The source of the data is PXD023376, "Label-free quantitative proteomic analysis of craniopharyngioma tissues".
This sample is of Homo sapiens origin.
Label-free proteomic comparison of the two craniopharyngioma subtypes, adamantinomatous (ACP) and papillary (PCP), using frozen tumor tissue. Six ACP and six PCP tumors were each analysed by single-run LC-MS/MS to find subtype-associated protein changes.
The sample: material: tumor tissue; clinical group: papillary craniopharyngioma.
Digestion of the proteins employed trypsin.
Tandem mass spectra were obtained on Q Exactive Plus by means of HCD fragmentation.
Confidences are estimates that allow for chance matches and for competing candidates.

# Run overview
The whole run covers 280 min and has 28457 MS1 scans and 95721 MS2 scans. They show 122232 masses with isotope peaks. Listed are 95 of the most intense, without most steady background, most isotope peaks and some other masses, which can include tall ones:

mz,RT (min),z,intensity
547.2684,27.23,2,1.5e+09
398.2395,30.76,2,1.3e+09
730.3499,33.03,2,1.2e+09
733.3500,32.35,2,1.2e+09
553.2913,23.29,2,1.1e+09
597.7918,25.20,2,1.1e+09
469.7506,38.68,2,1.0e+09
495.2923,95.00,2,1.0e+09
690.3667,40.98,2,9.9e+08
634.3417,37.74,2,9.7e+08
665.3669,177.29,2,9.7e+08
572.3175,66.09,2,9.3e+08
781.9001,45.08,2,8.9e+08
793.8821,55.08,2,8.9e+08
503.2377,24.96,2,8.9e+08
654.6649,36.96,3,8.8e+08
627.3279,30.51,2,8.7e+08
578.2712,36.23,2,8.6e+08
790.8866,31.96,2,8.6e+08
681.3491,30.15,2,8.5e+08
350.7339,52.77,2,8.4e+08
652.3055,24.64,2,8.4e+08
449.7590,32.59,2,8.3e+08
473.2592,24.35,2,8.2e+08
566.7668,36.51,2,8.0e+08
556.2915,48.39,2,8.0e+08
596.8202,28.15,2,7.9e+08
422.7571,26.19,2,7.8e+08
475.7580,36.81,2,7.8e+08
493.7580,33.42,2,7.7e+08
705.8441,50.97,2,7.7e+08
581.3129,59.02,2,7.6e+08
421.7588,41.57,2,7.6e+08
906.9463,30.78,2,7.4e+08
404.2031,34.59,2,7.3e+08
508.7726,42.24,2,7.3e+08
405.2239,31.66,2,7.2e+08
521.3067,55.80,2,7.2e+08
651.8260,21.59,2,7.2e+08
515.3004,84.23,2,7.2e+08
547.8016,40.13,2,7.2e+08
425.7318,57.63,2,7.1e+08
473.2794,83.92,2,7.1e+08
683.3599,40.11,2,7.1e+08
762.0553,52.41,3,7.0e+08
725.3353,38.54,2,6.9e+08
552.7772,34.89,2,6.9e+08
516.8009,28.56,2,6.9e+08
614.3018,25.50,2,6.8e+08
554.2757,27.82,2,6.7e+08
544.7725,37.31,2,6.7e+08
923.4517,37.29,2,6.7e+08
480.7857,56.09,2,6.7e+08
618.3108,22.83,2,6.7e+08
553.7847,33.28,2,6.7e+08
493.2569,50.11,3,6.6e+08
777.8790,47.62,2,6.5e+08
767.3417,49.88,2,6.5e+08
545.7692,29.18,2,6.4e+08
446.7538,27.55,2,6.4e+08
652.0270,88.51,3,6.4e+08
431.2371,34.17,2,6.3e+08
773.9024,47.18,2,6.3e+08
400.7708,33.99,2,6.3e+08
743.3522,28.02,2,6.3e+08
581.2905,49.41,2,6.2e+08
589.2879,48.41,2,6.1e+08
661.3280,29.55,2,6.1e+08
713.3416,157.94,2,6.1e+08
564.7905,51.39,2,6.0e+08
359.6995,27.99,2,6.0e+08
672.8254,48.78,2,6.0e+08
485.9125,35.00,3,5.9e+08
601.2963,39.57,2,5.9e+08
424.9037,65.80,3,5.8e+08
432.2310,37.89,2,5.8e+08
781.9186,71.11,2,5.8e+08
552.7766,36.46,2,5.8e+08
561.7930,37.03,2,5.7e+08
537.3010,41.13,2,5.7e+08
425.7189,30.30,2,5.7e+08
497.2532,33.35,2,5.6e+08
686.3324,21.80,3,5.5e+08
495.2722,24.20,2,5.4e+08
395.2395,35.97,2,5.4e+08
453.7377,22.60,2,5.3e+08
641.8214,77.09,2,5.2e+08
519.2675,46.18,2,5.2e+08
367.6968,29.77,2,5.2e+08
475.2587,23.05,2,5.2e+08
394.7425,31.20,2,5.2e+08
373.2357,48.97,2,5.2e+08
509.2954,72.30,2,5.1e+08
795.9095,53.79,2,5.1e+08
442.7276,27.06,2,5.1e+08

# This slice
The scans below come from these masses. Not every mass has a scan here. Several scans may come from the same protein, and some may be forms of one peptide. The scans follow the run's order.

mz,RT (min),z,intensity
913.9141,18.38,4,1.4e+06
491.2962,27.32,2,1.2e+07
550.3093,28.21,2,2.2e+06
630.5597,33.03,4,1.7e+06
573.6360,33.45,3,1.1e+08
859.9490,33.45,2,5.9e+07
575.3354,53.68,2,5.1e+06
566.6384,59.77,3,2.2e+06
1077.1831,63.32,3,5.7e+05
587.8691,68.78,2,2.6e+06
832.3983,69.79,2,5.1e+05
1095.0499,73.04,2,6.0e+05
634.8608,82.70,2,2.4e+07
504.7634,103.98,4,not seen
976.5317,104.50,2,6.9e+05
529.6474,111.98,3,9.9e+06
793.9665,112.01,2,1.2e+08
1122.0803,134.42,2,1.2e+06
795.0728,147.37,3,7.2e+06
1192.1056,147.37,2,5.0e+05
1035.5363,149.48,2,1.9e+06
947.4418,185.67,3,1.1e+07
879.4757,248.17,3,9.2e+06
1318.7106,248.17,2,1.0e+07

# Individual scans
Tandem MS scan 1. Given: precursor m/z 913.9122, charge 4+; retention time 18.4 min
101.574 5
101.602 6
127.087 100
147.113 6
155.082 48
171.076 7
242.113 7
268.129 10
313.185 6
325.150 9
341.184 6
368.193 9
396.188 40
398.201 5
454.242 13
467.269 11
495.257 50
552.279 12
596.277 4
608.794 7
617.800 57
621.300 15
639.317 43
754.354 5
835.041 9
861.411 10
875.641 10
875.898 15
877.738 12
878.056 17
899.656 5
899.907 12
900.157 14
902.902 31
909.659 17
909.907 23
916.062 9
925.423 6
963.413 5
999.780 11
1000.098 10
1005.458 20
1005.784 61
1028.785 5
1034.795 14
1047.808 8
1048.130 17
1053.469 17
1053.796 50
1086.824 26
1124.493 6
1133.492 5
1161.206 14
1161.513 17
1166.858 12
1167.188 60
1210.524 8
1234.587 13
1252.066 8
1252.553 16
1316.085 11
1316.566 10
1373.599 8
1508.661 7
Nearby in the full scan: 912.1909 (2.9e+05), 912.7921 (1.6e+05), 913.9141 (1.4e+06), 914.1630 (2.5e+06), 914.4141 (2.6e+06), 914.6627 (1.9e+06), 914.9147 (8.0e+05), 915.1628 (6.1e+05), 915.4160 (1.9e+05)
Peptide call: GPP[+15.9949]GAVGSP[+15.9949]GVNGAP[+15.9949]GEAGRDGNP[+15.9949]GNDGPP[+15.9949]GRDGQP[+15.9949]GHK (confidence 0.35); alternatively other (confidence 0.65)
Protein: Collagen alpha-2(I) chain (COL1A2, P08123), if the peptide is right
Labelled peaks: {"127.09": "a2+", "1005.78": "b33+++ iso1", "617.80": "y12++", "495.26": "b6+", "1053.80": "y33+++ iso1", "155.08": "b2+", "639.32": "b8+", "396.19": "b5+", "902.90": "y18++", "909.91": "prec-NH3++++ iso1", "1005.46": "b33+++", "1053.47": "y33+++", "909.66": "prec-NH3++++", "621.30": "b8-H2O+", "900.16": "y38++++ iso2", "454.24": "y4+", "1234.59": "y12+", "1166.86": "y37+++", "899.91": "y38++++ iso1", "552.28": "b7+", "1316.09": "y27++", "268.13": "b3+", "325.15": "b4+", "368.19": "a5+", "835.04": "y25+++", "1252.07": "y25++", "608.79": "y12-H2O++", "171.08": "int(P[+15.9949]G)", "242.11": "int(QP[+15.9949])", "341.18": "int(P[+15.9949]GAV)", "147.11": "y1+", "398.20": "int(P[+15.9949]GAVG)", "754.35": "y7+", "899.66": "y38++++", "596.28": "int(PP[+15.9949]GRDG)"}

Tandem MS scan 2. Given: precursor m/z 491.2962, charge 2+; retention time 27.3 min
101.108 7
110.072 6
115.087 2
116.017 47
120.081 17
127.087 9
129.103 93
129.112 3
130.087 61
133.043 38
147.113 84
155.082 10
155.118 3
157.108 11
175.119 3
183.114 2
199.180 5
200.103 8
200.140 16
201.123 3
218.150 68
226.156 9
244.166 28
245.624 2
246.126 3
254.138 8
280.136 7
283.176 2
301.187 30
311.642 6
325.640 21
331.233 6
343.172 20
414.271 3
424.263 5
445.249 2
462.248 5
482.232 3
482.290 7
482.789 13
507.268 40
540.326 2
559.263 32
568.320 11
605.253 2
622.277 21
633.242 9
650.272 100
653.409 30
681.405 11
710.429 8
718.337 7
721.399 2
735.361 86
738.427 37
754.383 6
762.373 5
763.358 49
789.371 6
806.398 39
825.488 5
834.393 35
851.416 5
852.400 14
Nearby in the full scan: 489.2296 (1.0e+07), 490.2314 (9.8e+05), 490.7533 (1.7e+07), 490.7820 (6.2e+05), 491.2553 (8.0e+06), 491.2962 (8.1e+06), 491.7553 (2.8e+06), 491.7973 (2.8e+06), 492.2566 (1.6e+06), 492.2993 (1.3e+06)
Peptide call: RGPIGSIGPK (confidence 0.99)
Protein: Collagen alpha-3(VI) chain (COL6A3, P12111)
Labelled peaks: {"129.10": "y1-H2O+", "147.11": "y1+", "130.09": "y1-NH3+", "738.43": "b8+", "653.41": "a7+", "301.19": "y3+", "244.17": "y2+", "568.32": "b6+", "681.41": "b7+", "226.16": "y2-H2O+", "710.43": "a8+", "101.11": "imm K", "482.29": "prec-H2O++", "424.26": "b4+", "825.49": "y9+", "129.11": "a1+", "414.27": "y4+", "540.33": "a6+", "283.18": "y3-H2O+", "721.40": "b8-NH3+"}

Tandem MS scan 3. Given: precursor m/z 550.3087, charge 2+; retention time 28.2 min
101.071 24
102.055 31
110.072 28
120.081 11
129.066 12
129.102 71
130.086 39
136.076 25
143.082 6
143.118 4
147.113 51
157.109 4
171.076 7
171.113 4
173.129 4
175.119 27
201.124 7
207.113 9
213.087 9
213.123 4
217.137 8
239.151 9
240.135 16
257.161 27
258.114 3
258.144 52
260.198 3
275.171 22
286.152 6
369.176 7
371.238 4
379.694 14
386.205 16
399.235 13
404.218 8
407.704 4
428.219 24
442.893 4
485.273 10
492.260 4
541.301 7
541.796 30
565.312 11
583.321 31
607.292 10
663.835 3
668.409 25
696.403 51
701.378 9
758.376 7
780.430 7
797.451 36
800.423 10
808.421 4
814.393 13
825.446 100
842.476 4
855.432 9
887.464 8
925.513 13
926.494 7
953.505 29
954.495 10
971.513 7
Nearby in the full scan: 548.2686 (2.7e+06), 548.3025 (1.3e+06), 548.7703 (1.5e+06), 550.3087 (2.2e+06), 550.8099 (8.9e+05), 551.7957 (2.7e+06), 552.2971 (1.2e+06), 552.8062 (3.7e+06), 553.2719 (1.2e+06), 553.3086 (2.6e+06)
Peptide call: RELPSLEQK (confidence 0.99)
Protein: Collagen alpha-3(VI) chain (COL6A3, P12111)
Labelled peaks: {"825.45": "b7+", "129.10": "y1-H2O+", "258.14": "y2-NH3+", "147.11": "y1+", "696.40": "b6+", "130.09": "y1-NH3+", "797.45": "a7+", "102.06": "imm E", "583.32": "b5+", "541.80": "prec-NH3++", "953.51": "b8+", "257.16": "y2-H2O+", "668.41": "a6+", "101.07": "imm Q", "275.17": "y2+", "386.21": "y3-H2O+", "240.14": "b4-NH3++", "925.51": "a8+", "399.24": "b3+", "565.31": "b5-H2O+", "701.38": "y6+", "404.22": "y3+", "541.30": "prec-H2O++", "201.12": "int(SL)", "286.15": "b2+", "173.13": "int(SL-CO)", "808.42": "b7-NH3+", "371.24": "a3+"}

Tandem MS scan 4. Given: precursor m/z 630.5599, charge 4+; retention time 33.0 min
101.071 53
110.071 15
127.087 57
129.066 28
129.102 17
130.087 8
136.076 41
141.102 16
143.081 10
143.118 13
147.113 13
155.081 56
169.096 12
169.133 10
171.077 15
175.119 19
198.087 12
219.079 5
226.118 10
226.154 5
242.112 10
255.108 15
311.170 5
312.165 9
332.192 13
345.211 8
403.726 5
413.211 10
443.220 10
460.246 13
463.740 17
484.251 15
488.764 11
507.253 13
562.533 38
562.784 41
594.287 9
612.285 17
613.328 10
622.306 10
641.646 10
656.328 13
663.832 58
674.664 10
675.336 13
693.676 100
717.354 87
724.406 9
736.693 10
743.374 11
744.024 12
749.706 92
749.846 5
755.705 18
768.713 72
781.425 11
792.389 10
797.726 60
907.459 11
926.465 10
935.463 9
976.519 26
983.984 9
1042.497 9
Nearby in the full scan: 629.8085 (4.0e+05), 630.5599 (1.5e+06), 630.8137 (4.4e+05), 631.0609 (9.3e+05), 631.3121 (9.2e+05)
Peptide call: GASGPAGVRGPNGDAGRP[+15.9949]GEP[+15.9949]GLMGPR (confidence 0.60); alternatively GASGPAGVRGPNGDAGRP[+15.9949]GEPGLM[+15.9949]GPR (confidence 0.10); alternatively other (confidence 0.30)
Protein: Collagen alpha-2(I) chain (COL1A2, P08123), if the peptide is right
Labelled peaks for the first candidate: {"693.68": "y21+++", "749.71": "y23+++", "717.35": "y22+++", "768.71": "y24+++", "797.73": "y25+++", "663.83": "y13++", "127.09": "int(GP-CO)", "155.08": "int(GP)", "101.07": "a2+", "129.07": "b2+", "175.12": "y1+", "141.10": "int(PA-CO)", "171.08": "int(P[+15.9949]G)", "255.11": "b4-H2O+", "198.09": "b3-H2O+", "169.10": "int(PA)", "143.08": "int(P[+15.9949]G-CO)", "641.65": "y19+++", "674.66": "y20+++", "242.11": "int(SGP)", "226.12": "int(GPA)", "1042.50": "y10+", "312.17": "y3-NH3+"}

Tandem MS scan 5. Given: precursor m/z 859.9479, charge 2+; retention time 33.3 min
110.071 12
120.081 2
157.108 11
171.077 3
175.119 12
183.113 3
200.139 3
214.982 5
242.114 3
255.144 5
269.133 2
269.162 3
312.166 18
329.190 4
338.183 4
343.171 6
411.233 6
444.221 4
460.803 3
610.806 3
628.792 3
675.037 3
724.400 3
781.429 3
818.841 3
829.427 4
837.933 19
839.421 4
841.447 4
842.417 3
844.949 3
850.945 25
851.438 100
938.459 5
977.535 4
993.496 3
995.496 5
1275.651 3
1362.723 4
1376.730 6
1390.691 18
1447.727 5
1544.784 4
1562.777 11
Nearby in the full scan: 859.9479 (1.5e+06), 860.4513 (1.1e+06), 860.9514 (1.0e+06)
Peptide call: RGETGPSGPVGPAGAVGPR (confidence 0.99)
Protein: Collagen alpha-2(I) chain (COL1A2, P08123)
Labelled peaks: {"851.44": "prec-NH3++", "850.95": "prec-H2O++", "1390.69": "b16+", "312.17": "y3-NH3+", "175.12": "y1+", "157.11": "y1-H2O+", "1562.78": "y18+", "343.17": "b3+", "1376.73": "y16+", "411.23": "y4-NH3+", "1447.73": "b17+", "255.14": "y2-NH3+", "938.46": "b10+", "995.50": "b11+", "444.22": "b4+", "977.54": "y11+", "329.19": "y3+", "1544.78": "b18+", "610.81": "b14++", "781.43": "y9+", "724.40": "y8+", "242.11": "int(GPS)"}

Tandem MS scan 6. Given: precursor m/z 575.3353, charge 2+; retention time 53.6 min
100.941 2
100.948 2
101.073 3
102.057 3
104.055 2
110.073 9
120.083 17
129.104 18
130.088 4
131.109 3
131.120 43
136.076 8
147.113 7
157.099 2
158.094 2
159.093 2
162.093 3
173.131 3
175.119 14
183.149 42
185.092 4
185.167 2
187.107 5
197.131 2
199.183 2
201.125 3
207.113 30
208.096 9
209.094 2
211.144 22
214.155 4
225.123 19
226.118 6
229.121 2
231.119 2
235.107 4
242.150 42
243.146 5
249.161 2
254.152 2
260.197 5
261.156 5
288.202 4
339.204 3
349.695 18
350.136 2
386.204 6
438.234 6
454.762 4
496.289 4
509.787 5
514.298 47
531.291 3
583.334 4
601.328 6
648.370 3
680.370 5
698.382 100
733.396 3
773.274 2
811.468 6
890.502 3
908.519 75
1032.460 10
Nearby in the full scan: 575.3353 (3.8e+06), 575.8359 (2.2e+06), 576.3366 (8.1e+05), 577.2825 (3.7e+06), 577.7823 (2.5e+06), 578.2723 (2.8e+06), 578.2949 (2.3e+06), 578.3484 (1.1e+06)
Peptide call: LQPLPSPGVGGK (confidence 0.99)
Protein: Collagen alpha-3(VI) chain (COL6A3, P12111)
Labelled peaks: {"698.38": "y8+", "908.52": "y10+", "514.30": "y6+", "242.15": "b2+", "183.15": "int(PL-CO)", "211.14": "int(PL)", "225.12": "b2-NH3+", "349.70": "y8++", "147.11": "y1+", "226.12": "int(QP)", "811.47": "y9+", "601.33": "y7+", "438.23": "int(PSPGV)", "187.11": "y2-NH3+", "509.79": "y11-H2O++", "680.37": "y8-H2O+", "261.16": "y3+", "243.15": "y3-H2O+", "454.76": "y10++", "130.09": "y1-NH3+", "185.09": "int(PS)", "214.16": "a2+", "890.50": "y10-H2O+", "339.20": "b3+", "157.10": "int(GV)", "254.15": "int(PGV)"}

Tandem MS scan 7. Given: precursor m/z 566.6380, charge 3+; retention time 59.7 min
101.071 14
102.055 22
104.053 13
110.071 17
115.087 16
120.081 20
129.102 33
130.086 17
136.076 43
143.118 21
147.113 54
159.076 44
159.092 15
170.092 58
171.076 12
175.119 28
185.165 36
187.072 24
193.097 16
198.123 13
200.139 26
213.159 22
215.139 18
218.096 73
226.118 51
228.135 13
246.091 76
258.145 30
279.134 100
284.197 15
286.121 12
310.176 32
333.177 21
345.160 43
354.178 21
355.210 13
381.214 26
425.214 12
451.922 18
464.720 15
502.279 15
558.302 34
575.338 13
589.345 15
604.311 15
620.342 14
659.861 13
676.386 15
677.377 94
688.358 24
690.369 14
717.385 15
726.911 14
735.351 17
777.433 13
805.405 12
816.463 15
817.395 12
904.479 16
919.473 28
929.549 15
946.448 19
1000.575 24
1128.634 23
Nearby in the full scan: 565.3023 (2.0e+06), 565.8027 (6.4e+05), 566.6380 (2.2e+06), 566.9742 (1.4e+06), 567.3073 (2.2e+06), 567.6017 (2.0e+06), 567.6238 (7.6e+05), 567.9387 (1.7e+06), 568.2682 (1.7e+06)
Peptide call: NMVPQQALVIRN[+0.9840]GEK (confidence 0.99)
Protein: Sodium/potassium-transporting ATPase subunit alpha-1 (ATP1A1, P05023)
Labelled peaks: {"677.38": "y12++", "246.09": "b2+", "218.10": "a2+", "147.11": "y1+", "345.16": "b3+", "129.10": "y1-H2O+", "258.15": "y2-H2O+", "1000.58": "y9+", "1128.63": "y10+", "102.06": "imm E", "333.18": "y3+", "354.18": "int(PQQ)", "451.92": "y12+++", "130.09": "y1-NH3+", "929.55": "y8+", "816.46": "y7+", "604.31": "y5+", "284.20": "int(ALV)", "717.39": "y6+", "620.34": "y11-NH3++", "726.91": "y13++", "101.07": "imm Q", "104.05": "imm M", "425.21": "int(PQQA)"}

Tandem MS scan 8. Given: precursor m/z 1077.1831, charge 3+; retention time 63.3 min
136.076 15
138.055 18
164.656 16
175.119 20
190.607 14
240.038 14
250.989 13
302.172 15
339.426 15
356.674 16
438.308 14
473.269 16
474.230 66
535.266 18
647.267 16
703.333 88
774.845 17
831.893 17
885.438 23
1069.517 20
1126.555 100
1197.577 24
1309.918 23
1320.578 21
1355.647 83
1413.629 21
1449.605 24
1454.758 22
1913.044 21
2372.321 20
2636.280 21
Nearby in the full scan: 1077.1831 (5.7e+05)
Peptide call: GPSGP[+15.9949]P[+15.9949]GPDGNKGEP[+15.9949]GVVGAVGTAGPSGPSGLP[+15.9949]GER (confidence 0.10); alternatively GPSGPP[+15.9949]GP[+15.9949]DGNKGEP[+15.9949]GVVGAVGTAGPSGPSGLP[+15.9949]GER (confidence 0.10); alternatively GP[+15.9949]SGPP[+15.9949]GPDGNKGEP[+15.9949]GVVGAVGTAGPSGPSGLP[+15.9949]GER (confidence 0.10); alternatively other (confidence 0.70)
Protein: Collagen alpha-2(I) chain (COL1A2, P08123), if the peptide is right
Labelled peaks for the first candidate: {"1126.56": "y12+", "1355.65": "y15+", "474.23": "y4+", "1449.61": "b16+", "1197.58": "y13+", "885.44": "y9+", "1069.52": "y11+", "175.12": "y1+", "535.27": "y11++", "774.85": "b17++"}

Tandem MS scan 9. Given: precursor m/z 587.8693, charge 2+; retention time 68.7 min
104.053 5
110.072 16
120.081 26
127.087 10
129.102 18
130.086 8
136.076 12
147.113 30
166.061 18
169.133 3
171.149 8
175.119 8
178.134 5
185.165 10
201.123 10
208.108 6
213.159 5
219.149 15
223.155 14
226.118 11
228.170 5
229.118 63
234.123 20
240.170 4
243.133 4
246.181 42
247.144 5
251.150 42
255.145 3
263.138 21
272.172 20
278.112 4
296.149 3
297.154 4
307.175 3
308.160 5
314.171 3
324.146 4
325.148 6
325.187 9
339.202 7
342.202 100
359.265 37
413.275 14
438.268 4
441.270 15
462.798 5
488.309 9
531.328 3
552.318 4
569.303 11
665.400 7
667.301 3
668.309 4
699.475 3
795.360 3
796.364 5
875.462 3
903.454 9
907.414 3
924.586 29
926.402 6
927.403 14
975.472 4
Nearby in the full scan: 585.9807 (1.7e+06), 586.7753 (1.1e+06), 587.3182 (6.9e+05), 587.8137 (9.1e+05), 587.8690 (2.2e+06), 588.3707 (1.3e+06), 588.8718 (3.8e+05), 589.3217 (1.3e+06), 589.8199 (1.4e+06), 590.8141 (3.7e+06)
Peptide call: LHPQIVNLLK (confidence 0.60); alternatively other (confidence 0.40)
Protein: Collagen alpha-3(VI) chain (COL6A3, P12111), if the peptide is right
Labelled peaks: {"251.15": "b2+", "147.11": "y1+", "924.59": "y8+", "129.10": "y1-H2O+", "110.07": "imm H", "223.16": "a2+", "130.09": "y1-NH3+", "462.80": "y8++", "531.33": "y9++", "699.48": "y6+"}

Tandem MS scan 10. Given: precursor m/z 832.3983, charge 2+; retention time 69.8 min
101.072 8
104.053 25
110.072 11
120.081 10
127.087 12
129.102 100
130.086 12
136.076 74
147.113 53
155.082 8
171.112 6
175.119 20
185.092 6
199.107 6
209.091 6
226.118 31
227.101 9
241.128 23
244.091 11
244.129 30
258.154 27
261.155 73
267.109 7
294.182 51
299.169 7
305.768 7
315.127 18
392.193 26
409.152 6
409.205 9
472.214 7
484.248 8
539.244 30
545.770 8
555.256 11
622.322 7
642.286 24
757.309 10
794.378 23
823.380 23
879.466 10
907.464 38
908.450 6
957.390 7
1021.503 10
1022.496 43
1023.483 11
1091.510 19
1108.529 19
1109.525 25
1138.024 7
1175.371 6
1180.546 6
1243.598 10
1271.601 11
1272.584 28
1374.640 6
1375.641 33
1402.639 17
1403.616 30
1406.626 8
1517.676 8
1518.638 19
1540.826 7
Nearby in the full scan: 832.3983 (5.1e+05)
Peptide call: TRPEFYLN[+0.9840]SYMNK (confidence 0.90)
Protein: Collagen alpha-3(VI) chain (COL6A3, P12111)
Labelled peaks: {"129.10": "y1-H2O+", "136.08": "imm Y", "261.16": "y2+", "147.11": "y1+", "1022.50": "b8+", "907.46": "b7+", "244.13": "y2-NH3+", "539.24": "int(FYLN[+0.9840])", "1403.62": "b11+", "1272.58": "b10+", "258.15": "b2+", "392.19": "y3+", "104.05": "imm M", "1109.53": "b9+", "642.29": "y5+", "823.38": "prec-H2O++", "241.13": "b2-NH3+", "794.38": "b6+", "1091.51": "b9-H2O+", "130.09": "y1-NH3+", "555.26": "y4+", "757.31": "y6+", "879.47": "a7+", "120.08": "imm F", "227.10": "int(PE)", "1406.63": "y11+", "484.25": "b4+", "1517.68": "b12+", "1180.55": "y9+", "409.15": "int(YMN)", "209.09": "int(PE-H2O)", "199.11": "int(PE-CO)"}

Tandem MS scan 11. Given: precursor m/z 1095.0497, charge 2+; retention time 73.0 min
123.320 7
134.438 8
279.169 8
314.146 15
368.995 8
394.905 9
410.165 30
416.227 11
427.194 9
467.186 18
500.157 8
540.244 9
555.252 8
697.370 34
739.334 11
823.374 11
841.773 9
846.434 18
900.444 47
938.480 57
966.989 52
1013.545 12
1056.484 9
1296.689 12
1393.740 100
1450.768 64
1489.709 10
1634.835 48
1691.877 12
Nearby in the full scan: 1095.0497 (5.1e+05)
Peptide call: GAQGP[+15.9949]AGP[+15.9949]AGPP[+15.9949]GLIGEQGISGPR (confidence 0.40); alternatively other (confidence 0.60)
Protein: Collagen alpha-3(VI) chain (COL6A3, P12111), if the peptide is right
Labelled peaks: {"1393.74": "y14+", "1450.77": "y15+", "938.48": "y20++", "966.99": "y21++", "1634.84": "y17+", "900.44": "y9+", "697.37": "y14++", "410.17": "b5-NH3+", "846.43": "y18++", "314.15": "b4+", "1296.69": "y13+", "1691.88": "y18+", "1013.55": "y10+", "739.33": "b9+", "416.23": "y4+", "427.19": "b5+", "555.25": "b7+"}

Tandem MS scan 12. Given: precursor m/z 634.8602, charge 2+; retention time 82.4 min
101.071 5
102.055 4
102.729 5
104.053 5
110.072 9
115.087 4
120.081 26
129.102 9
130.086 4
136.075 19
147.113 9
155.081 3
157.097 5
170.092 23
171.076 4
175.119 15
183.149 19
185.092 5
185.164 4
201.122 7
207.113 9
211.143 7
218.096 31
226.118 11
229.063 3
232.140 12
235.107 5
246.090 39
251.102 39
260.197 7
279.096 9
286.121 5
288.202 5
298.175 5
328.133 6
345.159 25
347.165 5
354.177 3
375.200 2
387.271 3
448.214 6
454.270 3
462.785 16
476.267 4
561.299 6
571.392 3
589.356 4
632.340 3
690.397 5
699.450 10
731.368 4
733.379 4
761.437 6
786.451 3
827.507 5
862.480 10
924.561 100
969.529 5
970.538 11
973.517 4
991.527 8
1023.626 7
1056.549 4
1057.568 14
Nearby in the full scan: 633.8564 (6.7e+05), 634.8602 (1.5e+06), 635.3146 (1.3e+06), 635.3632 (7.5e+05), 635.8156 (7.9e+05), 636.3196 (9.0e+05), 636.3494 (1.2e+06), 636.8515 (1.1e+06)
Against scan 7, this peptide measures about 429.19 Da lighter. Recurring here: scan 7's b2+ and b3+. Shifted by that mass: scan 7's y5+ to 175.12 (y1+ here), y6+ to 288.20 (y2+ here), y7+ to 387.27 (y3+ here), y9+ to 571.39 (y5+ here), y10+ to 699.45 (y6+ here).
Peptide call: NMVPQQALVIR (confidence 0.99)
Protein: Sodium/potassium-transporting ATPase subunit alpha-1 (ATP1A1, P05023) (or a close relative)
Labelled peaks: {"924.56": "y8+", "246.09": "b2+", "218.10": "a2+", "345.16": "b3+", "462.79": "y8++", "175.12": "y1+", "226.12": "int(PQ)", "699.45": "y6+", "1023.63": "y9+", "328.13": "b3-NH3+", "104.05": "imm M", "288.20": "y2+", "827.51": "y7+", "101.07": "imm Q", "454.27": "y8-NH3++", "571.39": "y5+", "387.27": "y3+", "229.06": "b2-NH3+", "354.18": "int(PQQ)"}

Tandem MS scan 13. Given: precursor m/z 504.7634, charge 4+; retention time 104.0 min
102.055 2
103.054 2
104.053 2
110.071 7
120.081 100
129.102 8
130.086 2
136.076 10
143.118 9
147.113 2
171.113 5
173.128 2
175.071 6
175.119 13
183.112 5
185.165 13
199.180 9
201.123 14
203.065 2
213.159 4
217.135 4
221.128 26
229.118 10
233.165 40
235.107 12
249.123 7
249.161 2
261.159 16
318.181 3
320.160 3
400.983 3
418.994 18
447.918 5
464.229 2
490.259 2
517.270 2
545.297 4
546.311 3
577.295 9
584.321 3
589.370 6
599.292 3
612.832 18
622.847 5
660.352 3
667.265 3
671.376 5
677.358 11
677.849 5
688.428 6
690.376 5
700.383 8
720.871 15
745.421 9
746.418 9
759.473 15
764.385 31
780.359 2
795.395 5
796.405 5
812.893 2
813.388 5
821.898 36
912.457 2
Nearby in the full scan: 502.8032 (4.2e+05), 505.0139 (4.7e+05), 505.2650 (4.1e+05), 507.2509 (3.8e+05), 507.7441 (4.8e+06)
Peptide call: FLIDSSEGVRPDGFAHIR (confidence 0.99)
Protein: Collagen alpha-3(VI) chain (COL6A3, P12111)
Labelled peaks: {"120.08": "imm F", "233.17": "a2+", "821.90": "y15++", "764.39": "y14++", "612.83": "y11++", "261.16": "b2+", "720.87": "y13++", "201.12": "int(ID-CO)", "175.12": "y1+", "677.36": "y12++", "229.12": "int(ID)", "700.38": "y6+", "110.07": "imm H", "175.07": "int(SS)", "813.39": "y15-NH3++", "584.32": "y10++", "203.07": "int(DS)", "812.89": "y15-H2O++", "912.46": "y8+", "102.06": "imm E"}

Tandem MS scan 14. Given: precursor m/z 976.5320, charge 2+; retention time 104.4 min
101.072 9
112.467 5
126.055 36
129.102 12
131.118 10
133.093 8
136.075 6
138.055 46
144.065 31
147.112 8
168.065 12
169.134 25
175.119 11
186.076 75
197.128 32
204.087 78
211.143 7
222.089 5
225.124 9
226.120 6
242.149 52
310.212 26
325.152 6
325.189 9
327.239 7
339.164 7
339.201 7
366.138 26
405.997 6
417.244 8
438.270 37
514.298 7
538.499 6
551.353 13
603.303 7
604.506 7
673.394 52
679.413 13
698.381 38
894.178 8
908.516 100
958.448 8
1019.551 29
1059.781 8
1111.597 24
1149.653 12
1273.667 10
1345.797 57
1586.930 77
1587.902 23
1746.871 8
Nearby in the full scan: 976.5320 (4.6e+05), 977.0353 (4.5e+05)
Peptide call: LQPVLQPLPS[+365.1322]PGVGGK (confidence 0.90)
Protein: Collagen alpha-3(VI) chain (COL6A3, P12111)
Labelled peaks: {"908.52": "y10+", "204.09": "HexNAc", "1586.93": "Y0+", "186.08": "HexNAc-H2O", "242.15": "b2+", "673.39": "y14++", "138.06": "HexNAc fragment", "698.38": "y8+", "438.27": "b4+", "197.13": "int(PV)", "144.07": "HexNAc fragment", "1019.55": "y11-NH3+", "366.14": "HexHexNAc", "310.21": "int(PVL)", "169.13": "int(PV-CO)", "679.41": "b6+", "551.35": "b5+", "1149.65": "y12+", "129.10": "y1-H2O+", "168.07": "HexNAc-2H2O", "225.12": "b2-NH3+", "101.07": "imm Q", "147.11": "y1+", "417.24": "y5+", "211.14": "int(PL)", "339.20": "b3+", "339.16": "int(PSPG)", "514.30": "y6+"}

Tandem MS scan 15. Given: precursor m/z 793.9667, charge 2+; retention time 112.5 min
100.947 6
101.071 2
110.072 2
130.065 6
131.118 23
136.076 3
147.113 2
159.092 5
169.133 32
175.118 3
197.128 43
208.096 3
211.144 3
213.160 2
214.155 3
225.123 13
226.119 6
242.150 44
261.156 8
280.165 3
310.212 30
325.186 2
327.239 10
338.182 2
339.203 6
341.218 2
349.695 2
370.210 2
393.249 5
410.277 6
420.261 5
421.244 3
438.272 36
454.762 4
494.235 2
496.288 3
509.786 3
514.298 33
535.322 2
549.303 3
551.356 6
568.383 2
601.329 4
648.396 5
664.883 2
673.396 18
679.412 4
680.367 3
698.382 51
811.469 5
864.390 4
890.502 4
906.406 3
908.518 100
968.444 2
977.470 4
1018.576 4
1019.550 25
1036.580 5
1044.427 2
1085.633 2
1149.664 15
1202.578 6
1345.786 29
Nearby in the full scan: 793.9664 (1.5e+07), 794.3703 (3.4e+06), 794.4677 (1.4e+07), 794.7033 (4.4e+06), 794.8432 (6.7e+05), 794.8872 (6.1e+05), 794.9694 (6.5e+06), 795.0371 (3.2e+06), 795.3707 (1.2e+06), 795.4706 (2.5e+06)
Against scan 6, the neutral mass is about 437.26 Da heavier. Shared peaks include that scan's y3+, y6+, y7+, y8+, y8++, y9+, y10+ and y10++.
Peptide call: LQPVLQPLPSPGVGGK (confidence 0.99)
Protein: Collagen alpha-3(VI) chain (COL6A3, P12111)
Labelled peaks: {"908.52": "y10+", "698.38": "y8+", "242.15": "b2+", "197.13": "int(PV)", "438.27": "b4+", "514.30": "y6+", "169.13": "int(PV-CO)", "310.21": "int(PVL)", "1345.79": "y14+", "1019.55": "y11-NH3+", "673.40": "y14++", "1149.66": "y12+", "225.12": "b2-NH3+", "261.16": "y3+", "551.36": "b5+", "226.12": "int(QP)", "410.28": "a4+", "339.20": "b3+", "420.26": "b4-H2O+", "1036.58": "y11+", "811.47": "y9+", "1018.58": "y11-H2O+", "679.41": "b6+", "890.50": "y10-H2O+", "601.33": "y7+", "454.76": "y10++", "214.16": "a2+", "680.37": "y8-H2O+", "421.24": "b4-NH3+", "549.30": "int(PLPSPG)", "211.14": "int(PL)", "509.79": "y11-H2O++", "664.88": "y14-NH3++", "341.22": "int(VLQ)", "101.07": "imm Q", "147.11": "y1+", "535.32": "int(PVLQP)", "325.19": "int(QPV)", "213.16": "int(VL)", "349.70": "y8++"}

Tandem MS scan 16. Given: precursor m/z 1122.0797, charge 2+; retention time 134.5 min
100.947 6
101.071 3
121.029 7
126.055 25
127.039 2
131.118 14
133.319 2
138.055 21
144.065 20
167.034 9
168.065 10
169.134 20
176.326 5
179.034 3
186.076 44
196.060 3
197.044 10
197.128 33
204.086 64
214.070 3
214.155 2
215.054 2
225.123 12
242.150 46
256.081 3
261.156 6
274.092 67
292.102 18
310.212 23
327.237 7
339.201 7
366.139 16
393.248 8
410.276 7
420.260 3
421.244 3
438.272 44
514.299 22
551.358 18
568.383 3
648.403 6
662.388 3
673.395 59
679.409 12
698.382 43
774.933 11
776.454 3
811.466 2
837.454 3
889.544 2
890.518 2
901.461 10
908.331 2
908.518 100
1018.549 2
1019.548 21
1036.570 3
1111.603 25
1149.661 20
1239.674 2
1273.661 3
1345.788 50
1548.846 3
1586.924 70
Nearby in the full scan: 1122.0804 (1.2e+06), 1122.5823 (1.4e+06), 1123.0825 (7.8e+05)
Peptide call: LQPVLQPLPS[+656.2276]PGVGGK (confidence 0.90)
Protein: Collagen alpha-3(VI) chain (COL6A3, P12111)
Labelled peaks: {"908.52": "y10+", "1586.92": "Y0+", "274.09": "NeuAc-H2O", "204.09": "HexNAc", "673.40": "y14++", "1345.79": "y14+", "242.15": "b2+", "438.27": "b4+", "186.08": "HexNAc-H2O", "698.38": "y8+", "197.13": "int(PV)", "310.21": "int(PVL)", "514.30": "y6+", "138.06": "HexNAc fragment", "1019.55": "y11-NH3+", "144.07": "HexNAc fragment", "169.13": "int(PV-CO)", "1149.66": "y12+", "292.10": "NeuAc", "551.36": "b5+", "366.14": "HexHexNAc", "225.12": "b2-NH3+", "679.41": "b6+", "168.07": "HexNAc-2H2O", "410.28": "a4+", "339.20": "b3+", "261.16": "y3+", "648.40": "int(PVLQPL)", "776.45": "b7+", "1036.57": "y11+", "421.24": "b4-NH3+", "101.07": "imm Q", "420.26": "b4-H2O+", "662.39": "b6-NH3+", "889.54": "b8+", "890.52": "y10-H2O+", "214.16": "a2+", "1018.55": "y11-H2O+", "811.47": "y9+"}

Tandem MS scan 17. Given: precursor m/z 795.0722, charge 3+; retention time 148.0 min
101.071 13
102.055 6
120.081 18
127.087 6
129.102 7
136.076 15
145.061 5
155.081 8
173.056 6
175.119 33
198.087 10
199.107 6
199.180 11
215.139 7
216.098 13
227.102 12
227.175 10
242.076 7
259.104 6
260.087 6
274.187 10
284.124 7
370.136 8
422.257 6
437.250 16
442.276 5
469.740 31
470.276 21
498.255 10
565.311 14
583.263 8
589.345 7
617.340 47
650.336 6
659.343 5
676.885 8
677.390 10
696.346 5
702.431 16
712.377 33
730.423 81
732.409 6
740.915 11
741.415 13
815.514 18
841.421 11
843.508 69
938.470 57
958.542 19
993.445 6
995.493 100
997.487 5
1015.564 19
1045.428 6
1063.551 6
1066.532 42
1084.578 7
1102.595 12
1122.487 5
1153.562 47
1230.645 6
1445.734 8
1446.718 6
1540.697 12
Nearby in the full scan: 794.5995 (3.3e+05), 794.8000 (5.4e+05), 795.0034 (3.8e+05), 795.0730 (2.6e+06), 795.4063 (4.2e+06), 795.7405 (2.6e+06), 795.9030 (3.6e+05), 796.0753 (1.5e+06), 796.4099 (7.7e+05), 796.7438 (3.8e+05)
Peptide call: RDVVFLIDGSQSAGPEFQYVR (confidence 0.99)
Protein: Collagen alpha-3(VI) chain (COL6A3, P12111)
Labelled peaks: {"995.49": "y8+", "730.42": "b6+", "843.51": "b7+", "938.47": "y7+", "617.34": "b5+", "1153.56": "y10+", "1066.53": "y9+", "175.12": "y1+", "712.38": "y5+", "469.74": "y7++", "470.28": "b4+", "958.54": "b8+", "1015.56": "b9+", "120.08": "imm F", "815.51": "a7+", "437.25": "y3+", "702.43": "a6+", "136.08": "imm Y", "565.31": "y4+", "101.07": "imm Q", "216.10": "int(SQ)", "1102.60": "b10+", "1540.70": "y14+", "227.10": "int(PE)", "841.42": "y6+", "199.18": "int(LI-CO)", "498.26": "y8++", "274.19": "y2+", "227.18": "int(LI)", "198.09": "int(SQ-H2O)", "155.08": "int(GP)", "1445.73": "b14+", "242.08": "int(DGS-H2O)", "1084.58": "b10-H2O+", "284.12": "int(GPE)", "589.35": "a5+", "173.06": "int(DG)", "199.11": "int(PE-CO)", "127.09": "int(GP-CO)", "260.09": "int(DGS)", "1230.65": "b11+", "102.06": "imm E", "650.34": "b12-H2O++", "422.26": "b7++", "442.28": "a4+", "145.06": "int(GS)", "659.34": "b12++"}

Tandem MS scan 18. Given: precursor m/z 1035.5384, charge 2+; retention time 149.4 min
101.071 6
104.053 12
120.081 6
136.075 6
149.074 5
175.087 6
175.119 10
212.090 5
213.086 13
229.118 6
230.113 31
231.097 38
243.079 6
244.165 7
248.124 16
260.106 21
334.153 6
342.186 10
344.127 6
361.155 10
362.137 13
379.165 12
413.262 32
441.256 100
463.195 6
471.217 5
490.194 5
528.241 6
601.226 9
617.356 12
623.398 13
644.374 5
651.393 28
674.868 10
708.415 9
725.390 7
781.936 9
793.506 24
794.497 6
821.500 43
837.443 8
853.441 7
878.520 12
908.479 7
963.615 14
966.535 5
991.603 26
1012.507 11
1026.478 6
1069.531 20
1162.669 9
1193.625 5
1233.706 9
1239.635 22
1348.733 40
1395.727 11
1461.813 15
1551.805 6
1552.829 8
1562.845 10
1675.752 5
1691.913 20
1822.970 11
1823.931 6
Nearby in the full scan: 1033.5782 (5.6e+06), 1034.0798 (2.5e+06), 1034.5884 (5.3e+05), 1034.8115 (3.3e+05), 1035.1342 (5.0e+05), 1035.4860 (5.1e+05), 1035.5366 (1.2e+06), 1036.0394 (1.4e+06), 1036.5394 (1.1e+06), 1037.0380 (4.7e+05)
Peptide call: RGGAVPIGIGIGNADITEMQT (confidence 0.99)
Protein: Collagen alpha-3(VI) chain (COL6A3, P12111)
Labelled peaks: {"441.26": "b5+", "821.50": "b9+", "1348.73": "b15+", "231.10": "y2-NH3+", "413.26": "a5+", "230.11": "y2-H2O+", "651.39": "b7+", "991.60": "b11+", "793.51": "a9+", "260.11": "int(MQ)", "1691.91": "b18+", "248.12": "y2+", "1461.81": "b16+", "963.62": "a11+", "623.40": "a7+", "362.14": "y3-NH3+", "878.52": "b10+", "379.17": "y3+", "104.05": "imm M", "617.36": "b14++", "674.87": "b15++", "361.16": "y3-H2O+", "342.19": "b4+", "1233.71": "b14+", "1162.67": "b13+", "708.42": "b8+", "781.94": "b17++", "101.07": "imm Q", "229.12": "int(DI)", "490.19": "y4-H2O+"}

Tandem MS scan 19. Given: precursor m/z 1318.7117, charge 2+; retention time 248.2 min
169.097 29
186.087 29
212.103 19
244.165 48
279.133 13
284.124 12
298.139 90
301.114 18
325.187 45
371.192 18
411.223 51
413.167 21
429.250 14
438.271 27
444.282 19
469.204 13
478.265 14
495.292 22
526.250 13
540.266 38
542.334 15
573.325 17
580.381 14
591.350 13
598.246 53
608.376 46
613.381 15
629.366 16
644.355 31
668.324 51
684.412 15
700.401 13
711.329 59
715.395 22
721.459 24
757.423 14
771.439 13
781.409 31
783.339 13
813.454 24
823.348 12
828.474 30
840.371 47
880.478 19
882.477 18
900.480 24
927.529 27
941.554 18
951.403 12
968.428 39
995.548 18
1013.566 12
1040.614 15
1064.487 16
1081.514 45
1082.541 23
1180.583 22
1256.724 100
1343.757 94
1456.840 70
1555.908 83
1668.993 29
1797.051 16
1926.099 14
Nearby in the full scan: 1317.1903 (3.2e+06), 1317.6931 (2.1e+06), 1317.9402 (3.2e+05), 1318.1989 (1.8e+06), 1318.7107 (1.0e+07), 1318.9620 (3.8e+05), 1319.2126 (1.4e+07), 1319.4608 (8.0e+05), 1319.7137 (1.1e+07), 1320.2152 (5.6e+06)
Peptide call: NADPAELEQIVLSPAFILAAESLPK (confidence 0.99)
Protein: Collagen alpha-3(VI) chain (COL6A3, P12111)
Labelled peaks: {"1256.72": "y12+", "1343.76": "y13+", "298.14": "int(PAE)", "1555.91": "y15+", "1456.84": "y14+", "711.33": "b7+", "598.25": "b6+", "411.22": "int(PAEL)", "668.32": "int(PAELEQ)", "244.17": "y2+", "840.37": "b8+", "1081.51": "b10+", "968.43": "b9+", "540.27": "int(PAELE)", "644.36": "y6+", "828.47": "y8+", "186.09": "b2+", "1668.99": "y16+", "169.10": "int(PA)", "715.40": "y7+", "1180.58": "b11+", "413.17": "int(DPAE)", "444.28": "y4+", "301.11": "b3+", "371.19": "int(LEQ)", "573.33": "y5+", "1797.05": "y17+", "1064.49": "b10-NH3+", "542.33": "int(PAFIL)", "429.25": "int(PAFI)", "1926.10": "y18+", "469.20": "b5+", "823.35": "b8-NH3+", "284.12": "int(ADP)", "951.40": "b9-NH3+"}

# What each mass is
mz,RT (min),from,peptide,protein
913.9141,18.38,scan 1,GPP[+15.9949]GAVGSP[+15.9949]GVNGAP[+15.9949]GEAGRDGNP[+15.9949]GNDGPP[+15.9949]GRDGQP[+15.9949]GHK (only a guess),"COL1A2, if the peptide is right"
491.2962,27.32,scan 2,RGPIGSIGPK,COL6A3
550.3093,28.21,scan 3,RELPSLEQK,COL6A3
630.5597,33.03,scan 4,GASGPAGVRGPNGDAGRP[+15.9949]GEP[+15.9949]GLMGPR (uncertain),"COL1A2, if the peptide is right"
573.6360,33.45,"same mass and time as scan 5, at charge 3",RGETGPSGPVGPAGAVGPR,COL1A2
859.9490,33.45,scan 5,RGETGPSGPVGPAGAVGPR,COL1A2
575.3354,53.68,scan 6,LQPLPSPGVGGK,COL6A3
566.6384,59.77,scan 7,NMVPQQALVIRN[+0.9840]GEK,ATP1A1
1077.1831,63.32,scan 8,GPSGP[+15.9949]P[+15.9949]GPDGNKGEP[+15.9949]GVVGAVGTAGPSGPSGLP[+15.9949]GER (only a guess),"COL1A2, if the peptide is right"
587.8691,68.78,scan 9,LHPQIVNLLK (uncertain),"COL6A3, if the peptide is right"
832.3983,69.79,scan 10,TRPEFYLN[+0.9840]SYMNK,COL6A3
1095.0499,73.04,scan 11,GAQGP[+15.9949]AGP[+15.9949]AGPP[+15.9949]GLIGEQGISGPR (only a guess),"COL6A3, if the peptide is right"
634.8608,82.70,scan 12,NMVPQQALVIR,ATP1A1 (or a close relative)
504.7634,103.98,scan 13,FLIDSSEGVRPDGFAHIR,COL6A3
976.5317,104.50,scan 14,LQPVLQPLPS[+365.1322]PGVGGK,COL6A3
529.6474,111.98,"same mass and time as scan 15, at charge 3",LQPVLQPLPSPGVGGK,COL6A3
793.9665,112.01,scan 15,LQPVLQPLPSPGVGGK,COL6A3
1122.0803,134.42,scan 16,LQPVLQPLPS[+656.2276]PGVGGK,COL6A3
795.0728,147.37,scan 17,RDVVFLIDGSQSAGPEFQYVR,COL6A3
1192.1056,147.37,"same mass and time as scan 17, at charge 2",RDVVFLIDGSQSAGPEFQYVR,COL6A3
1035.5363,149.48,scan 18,RGGAVPIGIGIGNADITEMQT,COL6A3
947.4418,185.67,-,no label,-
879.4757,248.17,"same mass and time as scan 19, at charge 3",NADPAELEQIVLSPAFILAAESLPK,COL6A3
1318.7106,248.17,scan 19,NADPAELEQIVLSPAFILAAESLPK,COL6A3

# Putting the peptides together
- Scans 2, 3, 6, 10, 13, 14, 15, 16, 17, 18 and 19: 9 peptides of Collagen alpha-3(VI) chain (COL6A3, P12111). These scans cover residues 977-1001, 1076-1088, 1157-1177, 1216-1252, 1395-1403, 1439-1456 and 2043-2052 of its 3177 residues. Scans 9 and 11 may belong here too.
- Scans 7 and 12: 2 peptides of Sodium/potassium-transporting ATPase subunit alpha-1 (ATP1A1, P05023). These scans cover residues 163-177 of its 1023 residues. 1 of the peptides could also come from a close relative.